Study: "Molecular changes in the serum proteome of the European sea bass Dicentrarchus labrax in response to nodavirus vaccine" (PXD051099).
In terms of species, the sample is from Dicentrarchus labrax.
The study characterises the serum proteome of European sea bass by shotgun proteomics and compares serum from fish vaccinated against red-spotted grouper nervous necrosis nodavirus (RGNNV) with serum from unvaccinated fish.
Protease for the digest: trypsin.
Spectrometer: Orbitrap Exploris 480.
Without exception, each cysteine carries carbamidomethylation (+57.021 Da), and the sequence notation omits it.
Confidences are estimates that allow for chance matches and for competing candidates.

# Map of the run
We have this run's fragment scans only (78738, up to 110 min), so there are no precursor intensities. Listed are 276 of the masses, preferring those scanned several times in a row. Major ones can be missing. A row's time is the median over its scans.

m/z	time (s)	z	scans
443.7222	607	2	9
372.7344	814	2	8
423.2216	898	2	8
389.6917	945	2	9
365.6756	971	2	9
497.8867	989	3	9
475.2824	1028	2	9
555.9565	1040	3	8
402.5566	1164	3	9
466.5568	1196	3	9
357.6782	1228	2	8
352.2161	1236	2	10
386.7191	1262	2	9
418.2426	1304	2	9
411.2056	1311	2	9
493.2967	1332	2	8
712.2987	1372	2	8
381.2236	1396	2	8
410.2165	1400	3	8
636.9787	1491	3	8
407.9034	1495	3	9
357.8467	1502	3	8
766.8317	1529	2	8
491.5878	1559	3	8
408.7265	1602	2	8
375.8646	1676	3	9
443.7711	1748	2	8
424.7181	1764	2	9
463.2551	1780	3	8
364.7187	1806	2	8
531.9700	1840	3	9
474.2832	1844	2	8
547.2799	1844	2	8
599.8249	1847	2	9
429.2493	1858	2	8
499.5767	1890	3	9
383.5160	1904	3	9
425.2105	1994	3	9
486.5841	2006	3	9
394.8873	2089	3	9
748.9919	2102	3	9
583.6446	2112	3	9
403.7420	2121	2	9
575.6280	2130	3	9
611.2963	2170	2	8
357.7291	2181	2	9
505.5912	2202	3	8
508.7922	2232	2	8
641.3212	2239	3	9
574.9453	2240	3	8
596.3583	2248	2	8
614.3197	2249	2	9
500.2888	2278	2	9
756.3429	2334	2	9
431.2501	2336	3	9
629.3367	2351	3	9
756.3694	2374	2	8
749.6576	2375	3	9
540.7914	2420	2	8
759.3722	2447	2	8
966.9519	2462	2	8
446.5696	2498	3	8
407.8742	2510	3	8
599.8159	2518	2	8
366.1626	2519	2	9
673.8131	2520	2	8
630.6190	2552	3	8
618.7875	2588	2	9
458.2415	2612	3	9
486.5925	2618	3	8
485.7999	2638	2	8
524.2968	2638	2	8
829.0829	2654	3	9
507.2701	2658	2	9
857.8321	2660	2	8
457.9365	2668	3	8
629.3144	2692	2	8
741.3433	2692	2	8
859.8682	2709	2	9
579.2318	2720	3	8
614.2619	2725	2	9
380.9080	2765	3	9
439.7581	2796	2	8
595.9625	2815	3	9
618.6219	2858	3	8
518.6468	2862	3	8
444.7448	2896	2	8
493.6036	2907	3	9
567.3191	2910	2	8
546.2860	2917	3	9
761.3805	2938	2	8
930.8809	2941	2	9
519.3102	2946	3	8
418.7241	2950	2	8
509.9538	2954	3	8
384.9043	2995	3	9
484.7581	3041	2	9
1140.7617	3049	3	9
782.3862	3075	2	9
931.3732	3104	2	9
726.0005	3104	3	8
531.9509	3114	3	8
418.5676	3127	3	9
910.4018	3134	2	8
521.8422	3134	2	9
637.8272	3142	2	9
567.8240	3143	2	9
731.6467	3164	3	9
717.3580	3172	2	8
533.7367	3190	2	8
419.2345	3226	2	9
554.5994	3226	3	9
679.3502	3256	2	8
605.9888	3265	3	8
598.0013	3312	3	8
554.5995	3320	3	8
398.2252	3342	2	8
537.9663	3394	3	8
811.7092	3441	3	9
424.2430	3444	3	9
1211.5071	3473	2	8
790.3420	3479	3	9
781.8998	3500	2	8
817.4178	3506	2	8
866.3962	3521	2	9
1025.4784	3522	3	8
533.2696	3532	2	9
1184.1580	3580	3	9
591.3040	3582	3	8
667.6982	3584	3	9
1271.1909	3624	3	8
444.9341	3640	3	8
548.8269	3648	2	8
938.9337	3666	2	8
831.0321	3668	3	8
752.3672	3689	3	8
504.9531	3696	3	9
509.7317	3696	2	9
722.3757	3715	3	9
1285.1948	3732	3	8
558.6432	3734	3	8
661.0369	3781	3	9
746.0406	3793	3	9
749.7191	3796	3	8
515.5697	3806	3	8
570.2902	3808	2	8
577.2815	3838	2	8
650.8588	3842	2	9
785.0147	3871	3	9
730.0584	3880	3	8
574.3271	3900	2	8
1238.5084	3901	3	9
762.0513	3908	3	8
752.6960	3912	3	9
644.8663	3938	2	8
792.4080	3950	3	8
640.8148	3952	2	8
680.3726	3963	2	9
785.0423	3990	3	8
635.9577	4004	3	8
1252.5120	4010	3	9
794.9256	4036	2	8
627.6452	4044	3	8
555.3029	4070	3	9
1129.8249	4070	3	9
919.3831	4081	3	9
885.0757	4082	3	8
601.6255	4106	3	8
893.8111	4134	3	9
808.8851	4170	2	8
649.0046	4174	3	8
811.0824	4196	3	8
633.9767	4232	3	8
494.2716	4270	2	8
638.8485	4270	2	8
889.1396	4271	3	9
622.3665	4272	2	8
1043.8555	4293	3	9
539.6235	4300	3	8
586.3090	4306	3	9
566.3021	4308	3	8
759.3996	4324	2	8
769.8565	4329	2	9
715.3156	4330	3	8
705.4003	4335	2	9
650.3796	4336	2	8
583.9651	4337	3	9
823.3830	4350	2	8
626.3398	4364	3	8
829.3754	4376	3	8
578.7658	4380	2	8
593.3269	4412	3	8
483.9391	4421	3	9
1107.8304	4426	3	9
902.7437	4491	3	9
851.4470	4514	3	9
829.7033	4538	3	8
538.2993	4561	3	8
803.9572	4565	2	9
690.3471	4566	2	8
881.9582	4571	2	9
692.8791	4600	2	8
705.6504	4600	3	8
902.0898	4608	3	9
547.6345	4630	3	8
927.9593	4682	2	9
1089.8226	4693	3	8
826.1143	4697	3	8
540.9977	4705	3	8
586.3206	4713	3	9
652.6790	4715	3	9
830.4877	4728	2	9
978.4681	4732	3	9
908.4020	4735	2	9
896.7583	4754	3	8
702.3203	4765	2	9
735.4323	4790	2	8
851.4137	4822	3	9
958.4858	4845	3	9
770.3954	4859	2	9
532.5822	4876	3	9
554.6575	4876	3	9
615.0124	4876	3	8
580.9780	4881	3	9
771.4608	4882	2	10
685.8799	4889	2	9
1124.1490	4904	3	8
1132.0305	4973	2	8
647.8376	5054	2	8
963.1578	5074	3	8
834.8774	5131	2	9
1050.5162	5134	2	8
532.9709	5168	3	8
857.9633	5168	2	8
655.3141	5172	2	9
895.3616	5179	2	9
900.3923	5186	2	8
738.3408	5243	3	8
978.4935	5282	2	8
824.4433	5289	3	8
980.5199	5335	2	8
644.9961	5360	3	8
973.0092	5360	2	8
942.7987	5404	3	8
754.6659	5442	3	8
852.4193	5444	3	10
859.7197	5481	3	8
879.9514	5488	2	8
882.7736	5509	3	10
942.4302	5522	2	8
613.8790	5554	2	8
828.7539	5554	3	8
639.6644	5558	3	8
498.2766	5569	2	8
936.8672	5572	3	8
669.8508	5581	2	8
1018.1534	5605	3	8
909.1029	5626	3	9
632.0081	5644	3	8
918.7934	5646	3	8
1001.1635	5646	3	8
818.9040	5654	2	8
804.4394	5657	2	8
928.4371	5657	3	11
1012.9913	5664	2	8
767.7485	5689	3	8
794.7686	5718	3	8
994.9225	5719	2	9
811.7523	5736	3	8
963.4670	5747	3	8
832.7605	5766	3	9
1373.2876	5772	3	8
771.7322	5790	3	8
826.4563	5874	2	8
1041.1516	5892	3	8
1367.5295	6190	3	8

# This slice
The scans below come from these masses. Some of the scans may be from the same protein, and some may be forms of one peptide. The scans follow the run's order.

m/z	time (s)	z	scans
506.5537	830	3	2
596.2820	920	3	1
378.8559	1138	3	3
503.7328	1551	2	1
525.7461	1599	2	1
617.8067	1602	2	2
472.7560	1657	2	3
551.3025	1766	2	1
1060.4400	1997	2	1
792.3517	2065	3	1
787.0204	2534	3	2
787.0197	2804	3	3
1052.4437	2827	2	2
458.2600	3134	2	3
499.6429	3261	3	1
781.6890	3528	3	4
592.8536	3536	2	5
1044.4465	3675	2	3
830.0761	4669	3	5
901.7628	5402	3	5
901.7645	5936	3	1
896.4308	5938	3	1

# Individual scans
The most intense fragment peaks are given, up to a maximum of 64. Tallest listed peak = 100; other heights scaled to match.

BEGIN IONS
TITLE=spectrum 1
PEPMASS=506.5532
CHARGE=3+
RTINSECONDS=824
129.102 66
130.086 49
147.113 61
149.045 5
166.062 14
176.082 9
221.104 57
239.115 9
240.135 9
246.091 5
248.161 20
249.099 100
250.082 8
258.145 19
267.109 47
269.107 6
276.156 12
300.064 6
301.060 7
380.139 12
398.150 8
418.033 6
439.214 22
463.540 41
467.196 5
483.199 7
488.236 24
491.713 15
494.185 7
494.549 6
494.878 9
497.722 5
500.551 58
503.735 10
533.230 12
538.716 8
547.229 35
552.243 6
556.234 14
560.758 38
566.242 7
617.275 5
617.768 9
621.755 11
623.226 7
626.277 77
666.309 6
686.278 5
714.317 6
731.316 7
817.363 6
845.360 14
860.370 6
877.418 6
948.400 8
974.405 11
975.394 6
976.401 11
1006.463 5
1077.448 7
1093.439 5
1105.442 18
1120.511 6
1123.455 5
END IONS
Peptide candidates:
  EHMNEGREQMEK (0.99)
Identified fragments: 129.102 y1-H2O, 130.086 y1-NH3, 147.113 y1, 239.115 a2, 246.091 int(MN), 249.099 b2-H2O, 258.145 y2-H2O, 267.109 b2, 269.107 int(HM), 276.156 y2, 380.139 b3-H2O, 398.150 b3, 439.214 y7²⁺, 463.540 y11³⁺, 483.199 b8-H2O²⁺, 494.185 b4-H2O, 500.551 precursor-H2O³⁺, 503.735 y8²⁺, 547.229 b9-H2O²⁺, 552.243 y9-NH3²⁺, 556.234 b9²⁺, 560.758 y9²⁺, 617.275 y10-H2O²⁺, 617.768 y10-NH3²⁺, 621.755 b10²⁺, 623.226 b5-H2O, 626.277 y10²⁺, 686.278 b11²⁺, 877.418 y7, 1006.463 y8, 1120.511 y9

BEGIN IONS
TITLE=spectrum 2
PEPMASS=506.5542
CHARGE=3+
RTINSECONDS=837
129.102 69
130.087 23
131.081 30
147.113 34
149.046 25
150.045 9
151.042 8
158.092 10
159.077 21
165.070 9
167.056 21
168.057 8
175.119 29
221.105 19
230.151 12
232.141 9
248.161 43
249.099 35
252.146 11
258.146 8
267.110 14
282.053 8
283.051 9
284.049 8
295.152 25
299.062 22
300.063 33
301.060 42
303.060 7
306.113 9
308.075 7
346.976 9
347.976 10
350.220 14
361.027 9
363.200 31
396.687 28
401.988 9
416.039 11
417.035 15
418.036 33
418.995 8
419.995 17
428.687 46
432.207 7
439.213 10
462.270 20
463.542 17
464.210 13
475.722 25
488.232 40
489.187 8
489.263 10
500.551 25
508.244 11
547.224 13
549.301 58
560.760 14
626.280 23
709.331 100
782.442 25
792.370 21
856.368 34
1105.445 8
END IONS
The same precursor as scan 1 and at about the same time. Shared peaks include that scan's b2, y1, y7²⁺, y9²⁺, y10²⁺ and y11³⁺.
Peptide candidates:
  EHMNEGREQMEK (0.90)
Identified fragments: 129.102 y1-H2O, 130.087 y1-NH3, 147.113 y1, 249.099 b2-H2O, 258.146 y2-H2O, 267.110 b2, 439.213 y7²⁺, 463.542 y11³⁺, 500.551 precursor-H2O³⁺, 547.224 b9-H2O²⁺, 560.760 y9²⁺, 626.280 y10²⁺

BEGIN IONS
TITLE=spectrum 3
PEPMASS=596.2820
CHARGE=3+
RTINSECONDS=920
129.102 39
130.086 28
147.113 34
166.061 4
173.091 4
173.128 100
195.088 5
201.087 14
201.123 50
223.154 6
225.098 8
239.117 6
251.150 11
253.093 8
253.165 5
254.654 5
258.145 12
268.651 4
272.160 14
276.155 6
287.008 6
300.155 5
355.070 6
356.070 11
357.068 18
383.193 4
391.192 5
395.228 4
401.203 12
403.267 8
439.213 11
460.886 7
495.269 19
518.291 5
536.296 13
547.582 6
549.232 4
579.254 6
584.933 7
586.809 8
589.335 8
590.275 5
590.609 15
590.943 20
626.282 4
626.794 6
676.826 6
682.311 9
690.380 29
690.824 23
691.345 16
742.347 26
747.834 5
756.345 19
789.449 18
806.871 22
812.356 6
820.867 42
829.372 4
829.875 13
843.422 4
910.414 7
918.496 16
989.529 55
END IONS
Relative to scan 2, the neutral mass is about 269.18 Da heavier. Recurring here: that scan's y1, y7²⁺ and y10²⁺. Moved by the same mass: that scan's b2 to 536.296 (b4 here).
Peptide candidates:
  LREHMNEGREQMEK (0.99)
Identified fragments: 129.102 y1-H2O, 130.086 y1-NH3, 147.113 y1, 253.165 b2-NH3, 258.145 y2-H2O, 268.651 b4²⁺, 276.155 y2, 391.192 b6²⁺, 439.213 y7²⁺, 536.296 b4, 590.275 precursor-H2O³⁺, 590.609 precursor-NH3³⁺, 590.943 precursor-NH3³⁺ M+1, 626.282 y10²⁺, 626.794 b10²⁺, 682.311 b11-NH3²⁺, 690.824 b11²⁺, 747.834 b12-NH3²⁺, 756.345 b12²⁺, 812.356 b13-NH3²⁺, 820.867 b13²⁺, 910.414 b7
Further peaks fit a co-eluting peptide: TVAEVTADKQK [z=2] - 201.123 b2, 272.160 b3, 401.203 b4, 403.267 y3, 518.291 y4, 690.380 y6, 789.449 y7, 989.529 y9

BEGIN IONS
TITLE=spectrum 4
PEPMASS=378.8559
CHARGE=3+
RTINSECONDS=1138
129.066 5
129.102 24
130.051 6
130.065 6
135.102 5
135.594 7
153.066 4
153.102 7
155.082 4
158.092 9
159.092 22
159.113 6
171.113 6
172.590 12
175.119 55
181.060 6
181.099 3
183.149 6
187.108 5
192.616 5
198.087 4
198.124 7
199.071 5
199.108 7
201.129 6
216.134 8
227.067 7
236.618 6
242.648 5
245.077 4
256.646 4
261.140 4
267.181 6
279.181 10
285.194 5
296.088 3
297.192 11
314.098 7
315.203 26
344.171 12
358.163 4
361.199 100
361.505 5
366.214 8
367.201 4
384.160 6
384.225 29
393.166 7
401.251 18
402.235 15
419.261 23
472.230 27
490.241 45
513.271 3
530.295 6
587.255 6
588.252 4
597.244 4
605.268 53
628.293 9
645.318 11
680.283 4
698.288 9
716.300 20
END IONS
Peptide candidates:
  KSVSQDEWR (0.99)
Identified fragments: 158.092 y1-NH3, 159.092 imm W, 159.113 int(SV-CO), 172.590 y2-NH3²⁺, 175.119 y1, 187.108 int(SV), 192.616 b4-H2O²⁺, 198.124 b2-H2O, 199.108 b2-NH3, 216.134 b2, 227.067 int(DE-H2O), 236.618 y3-H2O²⁺, 245.077 int(DE), 256.646 b5-H2O²⁺, 297.192 b3-H2O, 315.203 b3, 344.171 y2-NH3, 358.163 y5-H2O²⁺, 361.199 y2, 384.225 b4-H2O, 402.235 b4, 472.230 y3-H2O, 490.241 y3, 513.271 b5-NH3, 530.295 b5, 587.255 y4-H2O, 605.268 y4, 628.293 b6-NH3, 645.318 b6, 716.300 y5-NH3

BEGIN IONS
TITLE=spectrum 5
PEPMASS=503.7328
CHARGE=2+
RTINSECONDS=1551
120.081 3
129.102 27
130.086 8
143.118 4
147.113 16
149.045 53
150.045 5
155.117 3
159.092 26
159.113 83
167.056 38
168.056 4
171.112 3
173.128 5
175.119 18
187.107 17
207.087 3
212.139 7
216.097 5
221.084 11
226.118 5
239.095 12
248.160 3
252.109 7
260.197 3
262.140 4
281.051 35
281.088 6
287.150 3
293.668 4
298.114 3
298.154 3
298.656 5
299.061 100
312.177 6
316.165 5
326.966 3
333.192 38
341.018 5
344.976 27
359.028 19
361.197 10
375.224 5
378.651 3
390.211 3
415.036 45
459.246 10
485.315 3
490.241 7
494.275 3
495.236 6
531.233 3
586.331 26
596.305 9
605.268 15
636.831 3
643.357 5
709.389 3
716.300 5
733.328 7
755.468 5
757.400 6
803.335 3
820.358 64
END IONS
Against scan 4, this peptide measures about 128.09 Da lighter. Shared peaks include that scan's y1, y2, y3 and y4. Shifted by that mass: scan 4's b3 to 187.107 (b2 here).
Peptide candidates:
  SVSQDEWR (0.99)
Identified fragments: 159.092 imm W, 159.113 a2, 175.119 y1, 187.107 b2, 361.197 y2, 490.241 y3, 605.268 y4, 716.300 y5-NH3, 733.328 y5, 803.335 y6-NH3, 820.358 y6

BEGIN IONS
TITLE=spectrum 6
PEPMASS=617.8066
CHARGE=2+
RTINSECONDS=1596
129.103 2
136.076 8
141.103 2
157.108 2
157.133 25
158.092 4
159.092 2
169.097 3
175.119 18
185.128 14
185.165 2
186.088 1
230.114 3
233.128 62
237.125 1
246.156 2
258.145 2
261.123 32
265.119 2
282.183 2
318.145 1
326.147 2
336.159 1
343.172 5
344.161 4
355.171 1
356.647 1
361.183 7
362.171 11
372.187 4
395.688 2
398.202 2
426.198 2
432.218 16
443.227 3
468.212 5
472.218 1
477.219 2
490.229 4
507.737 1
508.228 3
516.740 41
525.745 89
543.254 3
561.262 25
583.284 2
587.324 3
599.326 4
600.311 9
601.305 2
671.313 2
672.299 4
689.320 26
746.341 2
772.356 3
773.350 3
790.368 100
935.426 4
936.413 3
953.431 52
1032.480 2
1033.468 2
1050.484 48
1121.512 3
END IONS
Peptide candidates:
  LAPYTQEAGER (0.99)
Identified fragments: 136.076 imm Y, 141.103 int(AP-CO), 157.108 y1-H2O, 157.133 a2, 158.092 y1-NH3, 169.097 int(AP), 175.119 y1, 185.128 b2, 230.114 int(TQ), 233.128 int(PY-CO), 237.125 int(YT-CO), 261.123 int(PY), 265.119 int(YT), 282.183 b3, 336.159 y6-H2O²⁺, 343.172 y3-H2O, 344.161 int(PYT-H2O), 361.183 y3, 362.171 int(PYT), 395.688 y7²⁺, 432.218 y4, 468.212 y8-H2O²⁺, 477.219 y8²⁺, 490.229 int(PYTQ), 516.740 y9-H2O²⁺, 525.745 y9²⁺, 543.254 y5-H2O, 561.262 y5, 671.313 y6-H2O, 672.299 y6-NH3, 689.320 y6, 772.356 y7-H2O, 790.368 y7, 935.426 y8-H2O, 936.413 y8-NH3, 953.431 y8, 1032.480 y9-H2O, 1050.484 y9, 1121.512 y10

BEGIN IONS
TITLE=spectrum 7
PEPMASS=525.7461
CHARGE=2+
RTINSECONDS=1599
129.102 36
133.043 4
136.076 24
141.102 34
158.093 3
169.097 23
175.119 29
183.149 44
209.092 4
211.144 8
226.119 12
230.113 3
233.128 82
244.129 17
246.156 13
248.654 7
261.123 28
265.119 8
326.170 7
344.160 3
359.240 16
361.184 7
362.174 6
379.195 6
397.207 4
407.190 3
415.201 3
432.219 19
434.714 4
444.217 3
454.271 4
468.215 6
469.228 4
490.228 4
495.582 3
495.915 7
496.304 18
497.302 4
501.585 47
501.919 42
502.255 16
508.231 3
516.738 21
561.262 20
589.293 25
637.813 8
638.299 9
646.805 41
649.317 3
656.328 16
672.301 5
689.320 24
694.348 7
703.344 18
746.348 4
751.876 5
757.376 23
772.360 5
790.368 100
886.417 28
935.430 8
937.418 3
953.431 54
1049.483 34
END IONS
Against scan 6, this peptide measures about 184.12 Da lighter. Recurring here: scan 6's y1, y3, y4, y5, y6, y7 and y8.
Peptide candidates:
  PYTQEAGER (0.99)
Identified fragments: 136.076 imm Y, 158.093 y1-NH3, 175.119 y1, 230.113 int(TQ), 233.128 a2, 261.123 b2, 265.119 int(YT), 344.160 b3-H2O, 361.184 y3, 362.174 b3, 432.219 y4, 468.215 y8-H2O²⁺, 490.228 b4, 516.738 precursor-H2O²⁺, 561.262 y5, 672.301 b6-H2O, 689.320 y6, 772.360 y7-H2O, 790.368 y7, 953.431 y8

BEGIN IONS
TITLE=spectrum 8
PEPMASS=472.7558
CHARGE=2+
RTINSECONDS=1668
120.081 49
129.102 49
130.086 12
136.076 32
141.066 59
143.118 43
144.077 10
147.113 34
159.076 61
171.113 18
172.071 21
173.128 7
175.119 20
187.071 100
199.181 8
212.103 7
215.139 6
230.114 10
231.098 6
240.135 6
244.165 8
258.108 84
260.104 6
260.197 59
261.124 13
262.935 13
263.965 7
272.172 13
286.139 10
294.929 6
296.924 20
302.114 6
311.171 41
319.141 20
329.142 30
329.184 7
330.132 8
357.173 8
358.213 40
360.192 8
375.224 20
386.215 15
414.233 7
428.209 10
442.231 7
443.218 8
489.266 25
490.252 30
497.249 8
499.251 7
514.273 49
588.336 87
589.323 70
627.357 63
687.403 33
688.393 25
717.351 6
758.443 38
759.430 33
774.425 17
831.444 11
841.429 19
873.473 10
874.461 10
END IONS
Peptide candidates:
  ADAVVNDIK (0.99)
Identified fragments: 129.102 y1-H2O, 130.086 y1-NH3, 147.113 y1, 159.076 a2, 187.071 b2, 230.114 a3, 258.108 b3, 260.197 y2, 286.139 int(DAV), 329.184 a4, 357.173 b4, 375.224 y3, 442.231 int(VNDI), 489.266 y4, 588.336 y5, 687.403 y6, 758.443 y7, 873.473 y8

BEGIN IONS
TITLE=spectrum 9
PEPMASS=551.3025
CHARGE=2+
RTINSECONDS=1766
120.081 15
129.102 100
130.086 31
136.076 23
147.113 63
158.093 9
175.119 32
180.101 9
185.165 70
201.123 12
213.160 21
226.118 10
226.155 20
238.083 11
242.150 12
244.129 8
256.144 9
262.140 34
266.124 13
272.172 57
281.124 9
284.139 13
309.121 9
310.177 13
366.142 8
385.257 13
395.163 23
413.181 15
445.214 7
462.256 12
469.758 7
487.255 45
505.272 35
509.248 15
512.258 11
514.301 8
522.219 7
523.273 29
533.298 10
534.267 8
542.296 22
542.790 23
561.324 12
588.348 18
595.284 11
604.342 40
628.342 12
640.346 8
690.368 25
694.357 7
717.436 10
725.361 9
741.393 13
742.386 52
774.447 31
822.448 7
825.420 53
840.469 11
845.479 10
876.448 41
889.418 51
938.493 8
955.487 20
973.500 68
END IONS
Peptide candidates:
  KPWEVTVDK (0.99)
Identified fragments: 129.102 y1-H2O, 130.086 y1-NH3, 147.113 y1, 226.155 b2, 244.129 y2-H2O, 262.140 y2, 413.181 int(PWE), 462.256 y4, 487.255 y8²⁺, 542.296 precursor-H2O²⁺, 542.790 precursor-NH3²⁺, 561.324 y5, 640.346 b5, 690.368 y6, 741.393 b6, 822.448 b7-H2O, 840.469 b7, 876.448 y7, 955.487 b8, 973.500 y8

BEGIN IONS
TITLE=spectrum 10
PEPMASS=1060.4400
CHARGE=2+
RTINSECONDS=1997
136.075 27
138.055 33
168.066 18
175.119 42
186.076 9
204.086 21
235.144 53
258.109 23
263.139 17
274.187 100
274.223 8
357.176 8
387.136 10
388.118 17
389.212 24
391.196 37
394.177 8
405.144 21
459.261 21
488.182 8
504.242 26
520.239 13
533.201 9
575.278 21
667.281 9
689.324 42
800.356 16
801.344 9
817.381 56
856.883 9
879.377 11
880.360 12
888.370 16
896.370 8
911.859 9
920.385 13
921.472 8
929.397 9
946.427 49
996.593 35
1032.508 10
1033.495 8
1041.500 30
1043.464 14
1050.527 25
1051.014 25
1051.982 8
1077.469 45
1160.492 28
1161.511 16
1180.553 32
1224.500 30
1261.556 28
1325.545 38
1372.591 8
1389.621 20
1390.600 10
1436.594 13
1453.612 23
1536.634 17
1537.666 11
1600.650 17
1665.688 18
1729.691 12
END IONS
Peptide candidates:
  YVQEM[Oxidation]QTM[Oxidation]MEQNADDVR (0.98)
Identified fragments: 136.075 imm Y, 175.119 y1, 235.144 a2, 258.109 int(QE), 263.139 b2, 274.187 y2, 357.176 int(VQE), 387.136 int(QEM[Oxidation]-H2O), 389.212 y3, 391.196 b3, 405.144 int(QEM[Oxidation]), 504.242 y4, 520.239 b4, 533.201 int(QEM[Oxidation]Q), 575.278 y5, 667.281 b5, 689.324 y6, 800.356 y7-NH3, 817.381 y7, 896.370 b7, 920.385 y15-H2O²⁺, 929.397 y8-NH3, 946.427 y8, 1077.469 y9, 1224.500 y10, 1261.556 y11-CH4SO, 1325.545 y11, 1436.594 y12-NH3, 1453.612 y12, 1536.634 y13-CH4SO, 1600.650 y13, 1665.688 y14-CH4SO, 1729.691 y14

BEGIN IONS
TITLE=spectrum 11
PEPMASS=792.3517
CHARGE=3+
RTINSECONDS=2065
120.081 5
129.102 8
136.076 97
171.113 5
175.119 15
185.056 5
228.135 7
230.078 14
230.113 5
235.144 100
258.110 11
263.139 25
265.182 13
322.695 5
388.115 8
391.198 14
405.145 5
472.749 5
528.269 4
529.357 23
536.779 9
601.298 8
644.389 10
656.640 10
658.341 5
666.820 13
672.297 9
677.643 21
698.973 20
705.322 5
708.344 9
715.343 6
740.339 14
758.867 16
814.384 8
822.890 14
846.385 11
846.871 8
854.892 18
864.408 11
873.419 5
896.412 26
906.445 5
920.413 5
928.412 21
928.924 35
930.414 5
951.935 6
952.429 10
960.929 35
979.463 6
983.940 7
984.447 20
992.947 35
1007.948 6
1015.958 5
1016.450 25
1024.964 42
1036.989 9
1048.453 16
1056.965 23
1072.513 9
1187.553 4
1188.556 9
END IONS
Relative to scan 10, the neutral mass is about 255.17 Da heavier. The peaks in common include scan 10's b2, b3 and y1. Moved by the same mass: scan 10's y2 to 529.357 (y4 here), y3 to 644.389 (y5 here).
Peptide candidates:
  YVQEM[Oxidation]QTM[Oxidation]MEQNADDVRVR (0.90)
  YVQEM[Oxidation]QTMM[Oxidation]EQNADDVRVR (0.05)
These differ only in where the modification sits.
Identified fragments under the best match: 136.076 imm Y, 175.119 y1, 228.135 int(VQ), 230.113 int(QT), 235.144 a2, 258.110 int(QE), 263.139 b2, 265.182 y4²⁺, 322.695 y5²⁺, 391.198 b3, 405.145 int(QEM[Oxidation]), 472.749 y8²⁺, 528.269 y9-NH3²⁺, 529.357 y4, 536.779 y9²⁺, 601.298 y10²⁺, 644.389 y5, 666.820 y11²⁺, 708.344 y12-CH4SO²⁺, 740.339 y12²⁺, 822.890 y14-CH4SO²⁺, 846.385 y14-NH3²⁺, 854.892 y14²⁺, 896.412 y15-CH4SO²⁺, 928.412 y15²⁺, 1024.964 y17-CH4SO²⁺, 1048.453 y17-NH3²⁺, 1056.965 y17²⁺

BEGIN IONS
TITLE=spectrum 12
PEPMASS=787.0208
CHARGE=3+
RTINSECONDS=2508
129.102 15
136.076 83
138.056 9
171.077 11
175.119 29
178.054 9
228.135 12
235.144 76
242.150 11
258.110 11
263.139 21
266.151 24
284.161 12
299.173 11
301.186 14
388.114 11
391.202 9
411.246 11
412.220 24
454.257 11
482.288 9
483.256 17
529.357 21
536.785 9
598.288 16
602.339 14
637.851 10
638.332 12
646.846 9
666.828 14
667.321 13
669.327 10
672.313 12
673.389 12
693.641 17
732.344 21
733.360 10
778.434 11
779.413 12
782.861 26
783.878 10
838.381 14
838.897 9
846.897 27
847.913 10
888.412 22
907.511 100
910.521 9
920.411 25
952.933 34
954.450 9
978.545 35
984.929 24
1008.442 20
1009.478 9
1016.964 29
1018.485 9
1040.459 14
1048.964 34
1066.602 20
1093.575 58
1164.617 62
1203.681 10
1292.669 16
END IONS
Compared with scan 11, the neutral mass is about 15.99 Da lighter. Shared peaks include that scan's b2, b3, y1, y4, y9²⁺ and y11²⁺. Moved by the same mass, divided by the ion's charge: that scan's y12²⁺ to 732.344, y14²⁺ to 846.897, y15²⁺ to 920.411, y17²⁺ to 1048.964.
Peptide candidates:
  YVQEM[Oxidation]QTMMEQNADDVRVR (0.99)
Identified fragments: 136.076 imm Y, 175.119 y1, 235.144 a2, 263.139 b2, 391.202 b3, 529.357 y4, 536.785 y9²⁺, 666.828 y11²⁺, 732.344 y12²⁺, 782.861 y13²⁺, 838.381 y14-NH3²⁺, 846.897 y14²⁺, 888.412 y15-CH4SO²⁺, 920.411 y15²⁺, 952.933 y16-CH4SO²⁺, 984.929 y16²⁺, 1016.964 y17-CH4SO²⁺, 1040.459 y17-NH3²⁺, 1048.964 y17²⁺

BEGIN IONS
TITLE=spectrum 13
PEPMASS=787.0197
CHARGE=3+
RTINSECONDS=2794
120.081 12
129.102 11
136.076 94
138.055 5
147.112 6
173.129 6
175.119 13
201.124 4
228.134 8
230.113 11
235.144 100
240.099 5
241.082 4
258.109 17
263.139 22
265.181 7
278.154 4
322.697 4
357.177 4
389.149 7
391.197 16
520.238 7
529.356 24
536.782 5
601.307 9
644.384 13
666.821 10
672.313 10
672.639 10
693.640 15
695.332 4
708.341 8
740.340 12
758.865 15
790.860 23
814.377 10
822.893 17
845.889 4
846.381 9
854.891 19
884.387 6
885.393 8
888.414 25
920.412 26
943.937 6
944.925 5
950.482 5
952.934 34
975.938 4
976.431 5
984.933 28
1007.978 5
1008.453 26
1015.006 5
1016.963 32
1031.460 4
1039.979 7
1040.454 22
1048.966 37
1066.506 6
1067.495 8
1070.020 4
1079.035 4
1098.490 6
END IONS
Same precursor as scan 12, but 5 min later. A modification may sit on another residue here, which would move the fragments between the two sites. The peaks in common include that scan's b3, y1, y4, y9²⁺, y11²⁺, y15²⁺, y16²⁺ and y17²⁺.
Peptide candidates:
  YVQEMQTM[Oxidation]MEQNADDVRVR (0.90)
  YVQEMQTMM[Oxidation]EQNADDVRVR (0.10)
These differ only in where the modification sits.
Identified fragments under the best match: 136.076 imm Y, 175.119 y1, 228.134 int(VQ), 230.113 int(QT), 235.144 a2, 240.099 int(QE-H2O), 258.109 int(QE), 263.139 b2, 265.181 y4²⁺, 322.697 y5²⁺, 357.177 int(VQE), 389.149 int(QEM), 391.197 b3, 520.238 b4, 529.356 y4, 536.782 y9²⁺, 601.307 y10²⁺, 644.384 y5, 666.821 y11²⁺, 708.341 y12-CH4SO²⁺, 740.340 y12²⁺, 758.865 y13-CH4SO²⁺, 790.860 y13²⁺, 822.893 y14-CH4SO²⁺, 845.889 y14-H2O²⁺, 846.381 y14-NH3²⁺, 854.891 y14²⁺, 888.414 y15-CH4SO²⁺, 920.412 y15²⁺, 952.934 y16-CH4SO²⁺, 975.938 y16-H2O²⁺, 976.431 y16-NH3²⁺, 984.933 y16²⁺, 1016.963 y17-CH4SO²⁺, 1040.454 y17-NH3²⁺, 1048.966 y17²⁺, 1098.490 y18²⁺

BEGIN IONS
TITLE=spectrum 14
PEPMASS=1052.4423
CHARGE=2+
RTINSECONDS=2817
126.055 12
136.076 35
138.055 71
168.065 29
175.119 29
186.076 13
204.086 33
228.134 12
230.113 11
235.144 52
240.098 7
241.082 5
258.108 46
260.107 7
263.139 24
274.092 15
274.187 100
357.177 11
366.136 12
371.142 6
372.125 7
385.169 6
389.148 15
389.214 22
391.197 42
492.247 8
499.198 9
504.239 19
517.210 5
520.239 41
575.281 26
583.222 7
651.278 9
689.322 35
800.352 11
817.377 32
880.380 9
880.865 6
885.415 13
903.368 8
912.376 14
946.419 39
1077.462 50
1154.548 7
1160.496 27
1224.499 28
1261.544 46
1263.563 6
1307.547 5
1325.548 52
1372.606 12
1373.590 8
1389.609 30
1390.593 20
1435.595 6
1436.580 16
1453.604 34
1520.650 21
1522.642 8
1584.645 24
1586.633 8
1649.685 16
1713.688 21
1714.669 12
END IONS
Compared with scan 10, the neutral mass is about 16.00 Da lighter. Recurring here: scan 10's y5, y6, y7, y8, y9, y10, y11 and y12. Shifted by that mass: scan 10's b5 to 651.278, b7 to 880.380, y13 to 1584.645, y14 to 1713.688.
Peptide candidates:
  YVQEMQTM[Oxidation]MEQNADDVR (0.98)
Identified fragments: 136.076 imm Y, 175.119 y1, 228.134 int(VQ), 230.113 int(QT), 235.144 a2, 240.098 int(QE-H2O), 258.108 int(QE), 260.107 int(MQ), 263.139 b2, 274.187 y2, 357.177 int(VQE), 389.148 int(QEM), 389.214 y3, 391.197 b3, 492.247 a4, 504.239 y4, 517.210 int(QEMQ), 520.239 b4, 575.281 y5, 651.278 b5, 689.322 y6, 800.352 y7-NH3, 817.377 y7, 880.380 b7, 912.376 y15-H2O²⁺, 946.419 y8, 1077.462 y9, 1160.496 y10-CH4SO, 1224.499 y10, 1261.544 y11-CH4SO, 1325.548 y11, 1389.609 y12-CH4SO, 1435.595 y12-H2O, 1436.580 y12-NH3, 1453.604 y12, 1520.650 y13-CH4SO, 1584.645 y13, 1649.685 y14-CH4SO, 1713.688 y14

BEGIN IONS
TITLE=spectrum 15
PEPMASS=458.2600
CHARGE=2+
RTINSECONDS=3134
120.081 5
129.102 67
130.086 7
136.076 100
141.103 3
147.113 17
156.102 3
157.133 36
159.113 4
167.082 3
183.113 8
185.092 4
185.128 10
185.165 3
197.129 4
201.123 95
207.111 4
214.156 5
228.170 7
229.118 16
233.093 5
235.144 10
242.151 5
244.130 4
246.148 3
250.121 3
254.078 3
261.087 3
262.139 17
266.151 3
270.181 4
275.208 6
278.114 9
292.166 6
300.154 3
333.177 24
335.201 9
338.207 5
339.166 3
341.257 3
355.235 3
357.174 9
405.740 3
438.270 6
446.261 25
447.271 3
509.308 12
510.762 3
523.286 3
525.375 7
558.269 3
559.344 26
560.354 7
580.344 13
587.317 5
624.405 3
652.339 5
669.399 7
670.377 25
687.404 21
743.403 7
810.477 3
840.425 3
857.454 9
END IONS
Peptide candidates:
  DLQILADK (0.99)
Identified fragments: 129.102 y1-H2O, 130.086 y1-NH3, 147.113 y1, 157.133 int(LA-CO), 185.128 int(LA), 201.123 a2, 214.156 int(LQ-CO), 229.118 b2, 242.151 int(LQ), 244.130 y2-H2O, 262.139 y2, 300.154 int(LAD), 333.177 y3, 335.201 y6-H2O²⁺, 339.166 b3-H2O, 355.235 int(LQI), 357.174 b3, 446.261 y4, 559.344 y5, 669.399 y6-H2O, 670.377 y6-NH3, 687.404 y6

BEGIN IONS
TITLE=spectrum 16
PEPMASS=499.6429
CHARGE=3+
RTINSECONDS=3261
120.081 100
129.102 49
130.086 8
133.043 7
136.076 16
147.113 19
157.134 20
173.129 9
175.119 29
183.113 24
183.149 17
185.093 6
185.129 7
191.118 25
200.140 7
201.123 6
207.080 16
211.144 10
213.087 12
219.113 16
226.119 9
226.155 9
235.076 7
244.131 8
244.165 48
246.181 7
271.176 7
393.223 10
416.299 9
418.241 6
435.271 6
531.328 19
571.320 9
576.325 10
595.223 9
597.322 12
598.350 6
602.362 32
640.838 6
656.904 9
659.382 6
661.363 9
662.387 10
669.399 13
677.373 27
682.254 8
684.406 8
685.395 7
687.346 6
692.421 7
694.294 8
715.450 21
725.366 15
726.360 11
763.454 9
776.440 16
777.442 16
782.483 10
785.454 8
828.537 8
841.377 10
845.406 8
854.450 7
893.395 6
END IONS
Peptide candidates:
  LAKDLQILADKLR (0.99)
Identified fragments: 157.134 a2, 175.119 y1, 185.129 b2, 200.140 y3-NH3²⁺, 271.176 b5²⁺, 416.299 y3, 531.328 y4, 602.362 y5, 656.904 y11²⁺, 669.399 b6, 692.421 y12²⁺, 715.450 y6, 782.483 b7, 828.537 y7

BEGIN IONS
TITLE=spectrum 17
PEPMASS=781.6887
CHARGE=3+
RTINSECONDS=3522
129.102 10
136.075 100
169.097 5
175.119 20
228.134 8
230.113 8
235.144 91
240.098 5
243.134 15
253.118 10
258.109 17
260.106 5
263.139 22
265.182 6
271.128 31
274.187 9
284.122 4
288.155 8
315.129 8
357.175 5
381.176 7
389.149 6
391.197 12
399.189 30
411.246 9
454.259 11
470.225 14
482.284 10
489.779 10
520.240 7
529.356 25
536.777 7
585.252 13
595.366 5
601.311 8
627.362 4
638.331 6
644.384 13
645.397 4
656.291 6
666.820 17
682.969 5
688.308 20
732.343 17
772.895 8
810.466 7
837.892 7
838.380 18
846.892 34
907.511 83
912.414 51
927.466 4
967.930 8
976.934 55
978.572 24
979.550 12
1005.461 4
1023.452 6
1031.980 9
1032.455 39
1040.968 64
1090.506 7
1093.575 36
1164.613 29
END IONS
Compared with scan 13, this peptide measures about 15.99 Da lighter. Recurring here: scan 13's b3, b4, y1, y4, y4²⁺, y5, y9²⁺ and y11²⁺. Shifted by that mass, divided by the ion's charge: scan 13's y12²⁺ to 732.343, y14²⁺ to 846.892, y15²⁺ to 912.414, y16²⁺ to 976.934, y17²⁺ to 1040.968.
Peptide candidates:
  YVQEMQTMMEQNADDVRVR (0.99)
Identified fragments: 136.075 imm Y, 175.119 y1, 228.134 int(VQ), 230.113 int(QT), 235.144 a2, 240.098 int(QE-H2O), 258.109 int(QE), 260.106 int(MQ), 263.139 b2, 265.182 y4²⁺, 274.187 y2, 357.175 int(VQE), 389.149 int(QEM), 391.197 b3, 520.240 b4, 529.356 y4, 536.777 y9²⁺, 627.362 y5-NH3, 644.384 y5, 666.820 y11²⁺, 732.343 y12²⁺, 837.892 y14-H2O²⁺, 838.380 y14-NH3²⁺, 846.892 y14²⁺, 912.414 y15²⁺, 927.466 y8-NH3, 967.930 y16-H2O²⁺, 976.934 y16²⁺, 1032.455 y17-NH3²⁺, 1040.968 y17²⁺, 1090.506 y18²⁺

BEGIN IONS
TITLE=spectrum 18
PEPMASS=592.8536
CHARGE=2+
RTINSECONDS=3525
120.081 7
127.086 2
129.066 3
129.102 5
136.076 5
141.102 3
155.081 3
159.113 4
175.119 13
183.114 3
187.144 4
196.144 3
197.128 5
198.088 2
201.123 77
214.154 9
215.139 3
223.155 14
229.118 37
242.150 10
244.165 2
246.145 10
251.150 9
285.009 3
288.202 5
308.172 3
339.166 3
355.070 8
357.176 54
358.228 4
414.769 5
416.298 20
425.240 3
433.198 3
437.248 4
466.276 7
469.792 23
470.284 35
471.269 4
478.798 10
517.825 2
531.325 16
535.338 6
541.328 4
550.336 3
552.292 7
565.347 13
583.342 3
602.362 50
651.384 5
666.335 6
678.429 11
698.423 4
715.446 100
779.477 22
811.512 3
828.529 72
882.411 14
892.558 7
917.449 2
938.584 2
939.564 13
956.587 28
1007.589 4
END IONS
Relative to scan 15, the neutral mass is about 269.19 Da heavier. Recurring here: that scan's b2 and b3. Shifted by that mass: that scan's y1 to 416.298 (y3 here), y2 to 531.325 (y4 here), y3 to 602.362 (y5 here), y4 to 715.446 (y6 here), y5 to 828.529 (y7 here).
Peptide candidates:
  DLQILADKLR (0.99)
Identified fragments: 175.119 y1, 201.123 a2, 214.154 int(LQ-CO), 229.118 b2, 242.150 int(LQ), 288.202 y2, 339.166 b3-H2O, 357.176 b3, 358.228 y6²⁺, 414.769 y7²⁺, 416.298 y3, 469.792 y8-H2O²⁺, 470.284 y8-NH3²⁺, 478.798 y8²⁺, 531.325 y4, 535.338 y9²⁺, 583.342 b5, 602.362 y5, 698.423 y6-NH3, 715.446 y6, 828.529 y7, 938.584 y8-H2O, 939.564 y8-NH3, 956.587 y8
Further peaks fit a co-eluting peptide: HIGPFNTDITLVYRK [z=3] - 251.150 b2, 308.172 b3, 466.276 y3, 552.292 b5, 565.347 y4, 666.335 b6, 678.429 y5, 779.477 y6, 882.411 b8, 892.558 y7, 1007.589 y8

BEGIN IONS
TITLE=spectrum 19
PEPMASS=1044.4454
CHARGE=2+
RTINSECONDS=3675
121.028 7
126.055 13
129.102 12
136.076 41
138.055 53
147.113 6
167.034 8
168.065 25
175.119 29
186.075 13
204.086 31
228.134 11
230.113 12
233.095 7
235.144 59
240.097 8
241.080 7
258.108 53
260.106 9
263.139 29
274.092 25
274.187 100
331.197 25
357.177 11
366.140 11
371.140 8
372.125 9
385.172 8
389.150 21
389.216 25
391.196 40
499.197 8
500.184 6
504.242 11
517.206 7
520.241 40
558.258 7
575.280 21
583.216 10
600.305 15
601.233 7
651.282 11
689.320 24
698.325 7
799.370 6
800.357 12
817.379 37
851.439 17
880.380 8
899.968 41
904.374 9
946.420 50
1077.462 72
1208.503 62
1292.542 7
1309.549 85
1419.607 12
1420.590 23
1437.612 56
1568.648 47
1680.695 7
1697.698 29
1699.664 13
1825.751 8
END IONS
Against scan 14, this peptide measures about 15.99 Da lighter. Shared peaks include scan 14's y2, y3, y4, y5, y6, y7, y8 and y9. Moved by the same mass: scan 14's y10 to 1208.503, y11 to 1309.549, y12 to 1437.612, y13 to 1568.648, y14 to 1697.698.
Peptide candidates:
  YVQEMQTMMEQNADDVR (0.99)
Identified fragments: 136.076 imm Y, 175.119 y1, 228.134 int(VQ), 230.113 int(QT), 233.095 int(TM), 235.144 a2, 240.097 int(QE-H2O), 258.108 int(QE), 260.106 int(MQ), 263.139 b2, 274.187 y2, 357.177 int(VQE), 371.140 int(QEM-H2O), 389.150 int(QEM), 389.216 y3, 391.196 b3, 504.242 y4, 517.206 int(QEMQ), 520.241 b4, 575.280 y5, 651.282 b5, 689.320 y6, 799.370 y7-H2O, 800.357 y7-NH3, 817.379 y7, 880.380 b7, 904.374 y15-H2O²⁺, 946.420 y8, 1077.462 y9, 1208.503 y10, 1309.549 y11, 1419.607 y12-H2O, 1420.590 y12-NH3, 1437.612 y12, 1568.648 y13, 1697.698 y14, 1699.664 b14, 1825.751 y15

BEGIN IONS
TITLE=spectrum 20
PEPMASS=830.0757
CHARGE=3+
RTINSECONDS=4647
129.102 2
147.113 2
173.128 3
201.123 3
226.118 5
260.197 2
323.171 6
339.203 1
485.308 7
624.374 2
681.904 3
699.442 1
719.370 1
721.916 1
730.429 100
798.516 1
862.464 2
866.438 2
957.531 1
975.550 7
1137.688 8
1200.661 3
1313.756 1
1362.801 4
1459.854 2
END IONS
Peptide candidates:
  KPWEVTVDKFNDYFTDLNTR (0.60)
Identified fragments: 719.370 y6, 866.438 y7
Further peaks fit a co-eluting peptide: TVPPQPLEVTLPQIK [z=2] - 147.113 y1, 201.123 b2, 260.197 y2, 485.308 y4, 699.442 y6, 862.464 b8, 1137.688 y10, 1362.801 y12, 1459.854 y13

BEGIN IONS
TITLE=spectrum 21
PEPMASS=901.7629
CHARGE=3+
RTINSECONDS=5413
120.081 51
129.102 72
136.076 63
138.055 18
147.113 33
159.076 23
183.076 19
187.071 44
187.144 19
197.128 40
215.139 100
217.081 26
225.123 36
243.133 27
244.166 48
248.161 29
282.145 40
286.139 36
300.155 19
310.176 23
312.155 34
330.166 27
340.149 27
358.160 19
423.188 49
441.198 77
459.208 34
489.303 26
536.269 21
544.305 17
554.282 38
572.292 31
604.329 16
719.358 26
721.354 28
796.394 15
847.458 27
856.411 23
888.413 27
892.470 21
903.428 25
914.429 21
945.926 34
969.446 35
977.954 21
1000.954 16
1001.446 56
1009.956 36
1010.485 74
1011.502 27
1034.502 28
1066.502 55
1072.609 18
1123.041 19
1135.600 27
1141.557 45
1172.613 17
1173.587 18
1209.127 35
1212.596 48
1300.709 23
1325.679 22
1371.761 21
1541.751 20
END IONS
Peptide candidates:
  ELDTLIQDSM[Oxidation]SELAMYKDDLQTK (0.99)
Identified fragments: 129.102 y1-H2O, 136.076 imm Y, 147.113 y1, 215.139 a2, 217.081 int(DT), 225.123 b2-H2O, 243.133 b2, 248.161 y2, 330.166 a3, 340.149 b3-H2O, 358.160 b3, 441.198 b4-H2O, 459.208 b4, 489.303 y4, 554.282 b5-H2O, 572.292 b5, 604.329 y5, 719.358 y6, 847.458 y7, 856.411 y15-CH4SO²⁺, 888.413 y15²⁺, 945.926 y16²⁺, 977.954 y17-CH4SO²⁺, 1000.954 y17-H2O²⁺, 1001.446 y17-NH3²⁺, 1009.956 y17²⁺, 1034.502 y18-CH4SO²⁺, 1066.502 y18²⁺, 1123.041 y19²⁺, 1141.557 y9, 1212.596 y10, 1325.679 y11, 1541.751 y13

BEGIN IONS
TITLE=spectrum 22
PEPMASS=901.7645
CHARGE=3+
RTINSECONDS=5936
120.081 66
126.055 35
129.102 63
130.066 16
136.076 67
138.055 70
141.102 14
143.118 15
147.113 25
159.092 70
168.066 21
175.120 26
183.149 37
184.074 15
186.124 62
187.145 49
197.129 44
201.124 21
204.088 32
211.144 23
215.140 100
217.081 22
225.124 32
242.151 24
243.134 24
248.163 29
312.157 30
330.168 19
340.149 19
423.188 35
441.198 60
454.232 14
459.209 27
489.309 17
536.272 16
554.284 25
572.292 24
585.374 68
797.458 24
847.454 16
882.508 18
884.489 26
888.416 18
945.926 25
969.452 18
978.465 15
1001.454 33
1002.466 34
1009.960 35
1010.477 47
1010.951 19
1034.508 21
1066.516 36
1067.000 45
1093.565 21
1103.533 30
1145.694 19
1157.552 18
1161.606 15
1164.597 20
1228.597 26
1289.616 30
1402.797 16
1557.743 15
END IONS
The same precursor as scan 21, but 9 min later. A modification may sit on another residue here, which would move the fragments between the two sites. Recurring here: that scan's y1, y2, y4, y7, y15²⁺, y16²⁺, y17²⁺ and y18²⁺.
Peptide candidates:
  ELDTLIQDSMSELAM[Oxidation]YKDDLQTK (0.99)
Identified fragments: 129.102 y1-H2O, 136.076 imm Y, 147.113 y1, 215.140 a2, 225.124 b2-H2O, 243.134 b2, 248.163 y2, 330.168 a3, 340.149 b3-H2O, 441.198 b4-H2O, 459.209 b4, 489.309 y4, 554.284 b5-H2O, 572.292 b5, 847.454 y7, 888.416 y15²⁺, 945.926 y16²⁺, 1001.454 y17-NH3²⁺, 1009.960 y17²⁺, 1034.508 y18-CH4SO²⁺, 1066.516 y18²⁺, 1157.552 y9, 1164.597 y10-CH4SO, 1228.597 y10, 1557.743 y13

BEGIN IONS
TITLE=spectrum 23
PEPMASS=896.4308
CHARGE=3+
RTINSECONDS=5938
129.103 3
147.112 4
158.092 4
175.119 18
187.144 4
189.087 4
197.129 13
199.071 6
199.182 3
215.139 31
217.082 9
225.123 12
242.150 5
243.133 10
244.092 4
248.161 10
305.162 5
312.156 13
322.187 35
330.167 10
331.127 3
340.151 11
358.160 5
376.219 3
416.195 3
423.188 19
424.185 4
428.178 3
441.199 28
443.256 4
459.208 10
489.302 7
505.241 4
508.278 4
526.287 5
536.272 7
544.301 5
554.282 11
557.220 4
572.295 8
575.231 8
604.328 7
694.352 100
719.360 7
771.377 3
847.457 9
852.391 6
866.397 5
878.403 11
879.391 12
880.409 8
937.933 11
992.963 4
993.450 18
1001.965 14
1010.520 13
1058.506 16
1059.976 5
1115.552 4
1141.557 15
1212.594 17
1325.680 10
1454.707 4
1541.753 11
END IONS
Against scan 21, the neutral mass is about 16.00 Da lighter. Recurring here: scan 21's y4, y5, y6, y7, y9, y10, y11 and y13. Shifted by that mass, divided by the ion's charge: scan 21's y15²⁺ to 880.409, y16²⁺ to 937.933, y17²⁺ to 1001.965, y18²⁺ to 1058.506.
Peptide candidates:
  ELDTLIQDSMSELAMYKDDLQTK (0.99)
Identified fragments: 129.103 y1-H2O, 147.112 y1, 189.087 int(DT-CO), 199.071 int(DT-H2O), 215.139 a2, 217.082 int(DT), 225.123 b2-H2O, 242.150 int(IQ), 243.133 b2, 244.092 int(QD), 248.161 y2, 330.167 a3, 331.127 int(QDS), 340.151 b3-H2O, 358.160 b3, 376.219 y3, 441.199 b4-H2O, 459.208 b4, 489.302 y4, 544.301 a5, 554.282 b5-H2O, 572.295 b5, 604.328 y5, 719.360 y6, 771.377 y13²⁺, 847.457 y7, 880.409 y15²⁺, 937.933 y16²⁺, 992.963 y17-H2O²⁺, 993.450 y17-NH3²⁺, 1001.965 y17²⁺, 1010.520 y8, 1058.506 y18²⁺, 1141.557 y9, 1212.594 y10, 1325.680 y11, 1454.707 y12, 1541.753 y13

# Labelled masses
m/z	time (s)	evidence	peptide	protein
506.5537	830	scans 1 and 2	EHMNEGREQMEK	apoea
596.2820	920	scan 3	LREHMNEGREQMEK	apoea
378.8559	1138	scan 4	KSVSQDEWR	apoea
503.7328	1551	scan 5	SVSQDEWR	apoea
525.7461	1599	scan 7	PYTQEAGER	apoea
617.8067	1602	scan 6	LAPYTQEAGER	apoea
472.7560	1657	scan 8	ADAVVNDIK	apoea
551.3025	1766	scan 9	KPWEVTVDK	apoea
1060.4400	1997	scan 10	YVQEM[Oxidation]QTM[Oxidation]MEQNADDVR	apoea
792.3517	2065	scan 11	YVQEM[Oxidation]QTM[Oxidation]MEQNADDVRVR (site uncertain)	apoea
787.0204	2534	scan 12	YVQEM[Oxidation]QTMMEQNADDVRVR	apoea
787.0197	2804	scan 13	YVQEMQTM[Oxidation]MEQNADDVRVR (site uncertain)	apoea
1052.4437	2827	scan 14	YVQEMQTM[Oxidation]MEQNADDVR	apoea
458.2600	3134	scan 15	DLQILADK	apoea
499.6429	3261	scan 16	LAKDLQILADKLR	apoea
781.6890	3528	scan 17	YVQEMQTMMEQNADDVRVR	apoea
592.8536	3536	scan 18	DLQILADKLR	apoea
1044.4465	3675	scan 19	YVQEMQTMMEQNADDVR	apoea
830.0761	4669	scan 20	KPWEVTVDKFNDYFTDLNTR (uncertain)	apoea, if the peptide is right
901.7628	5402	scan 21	ELDTLIQDSM[Oxidation]SELAMYKDDLQTK	apoea
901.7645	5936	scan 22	ELDTLIQDSMSELAM[Oxidation]YKDDLQTK	apoea
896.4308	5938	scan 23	ELDTLIQDSMSELAMYKDDLQTK	apoea

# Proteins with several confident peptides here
- Scans 1, 2, 3, 4, 5, 6, 7, 8, 9, 10, 11, 12, 13, 14, 15, 16, 17, 18, 19, 21, 22 and 23: 14 peptides of Apolipoprotein Ea (apoea, A0A8C4E134). These scans cover residues 19-36, 48-56 and 63-140 of its 257 residues. Scan 20 may belong here too.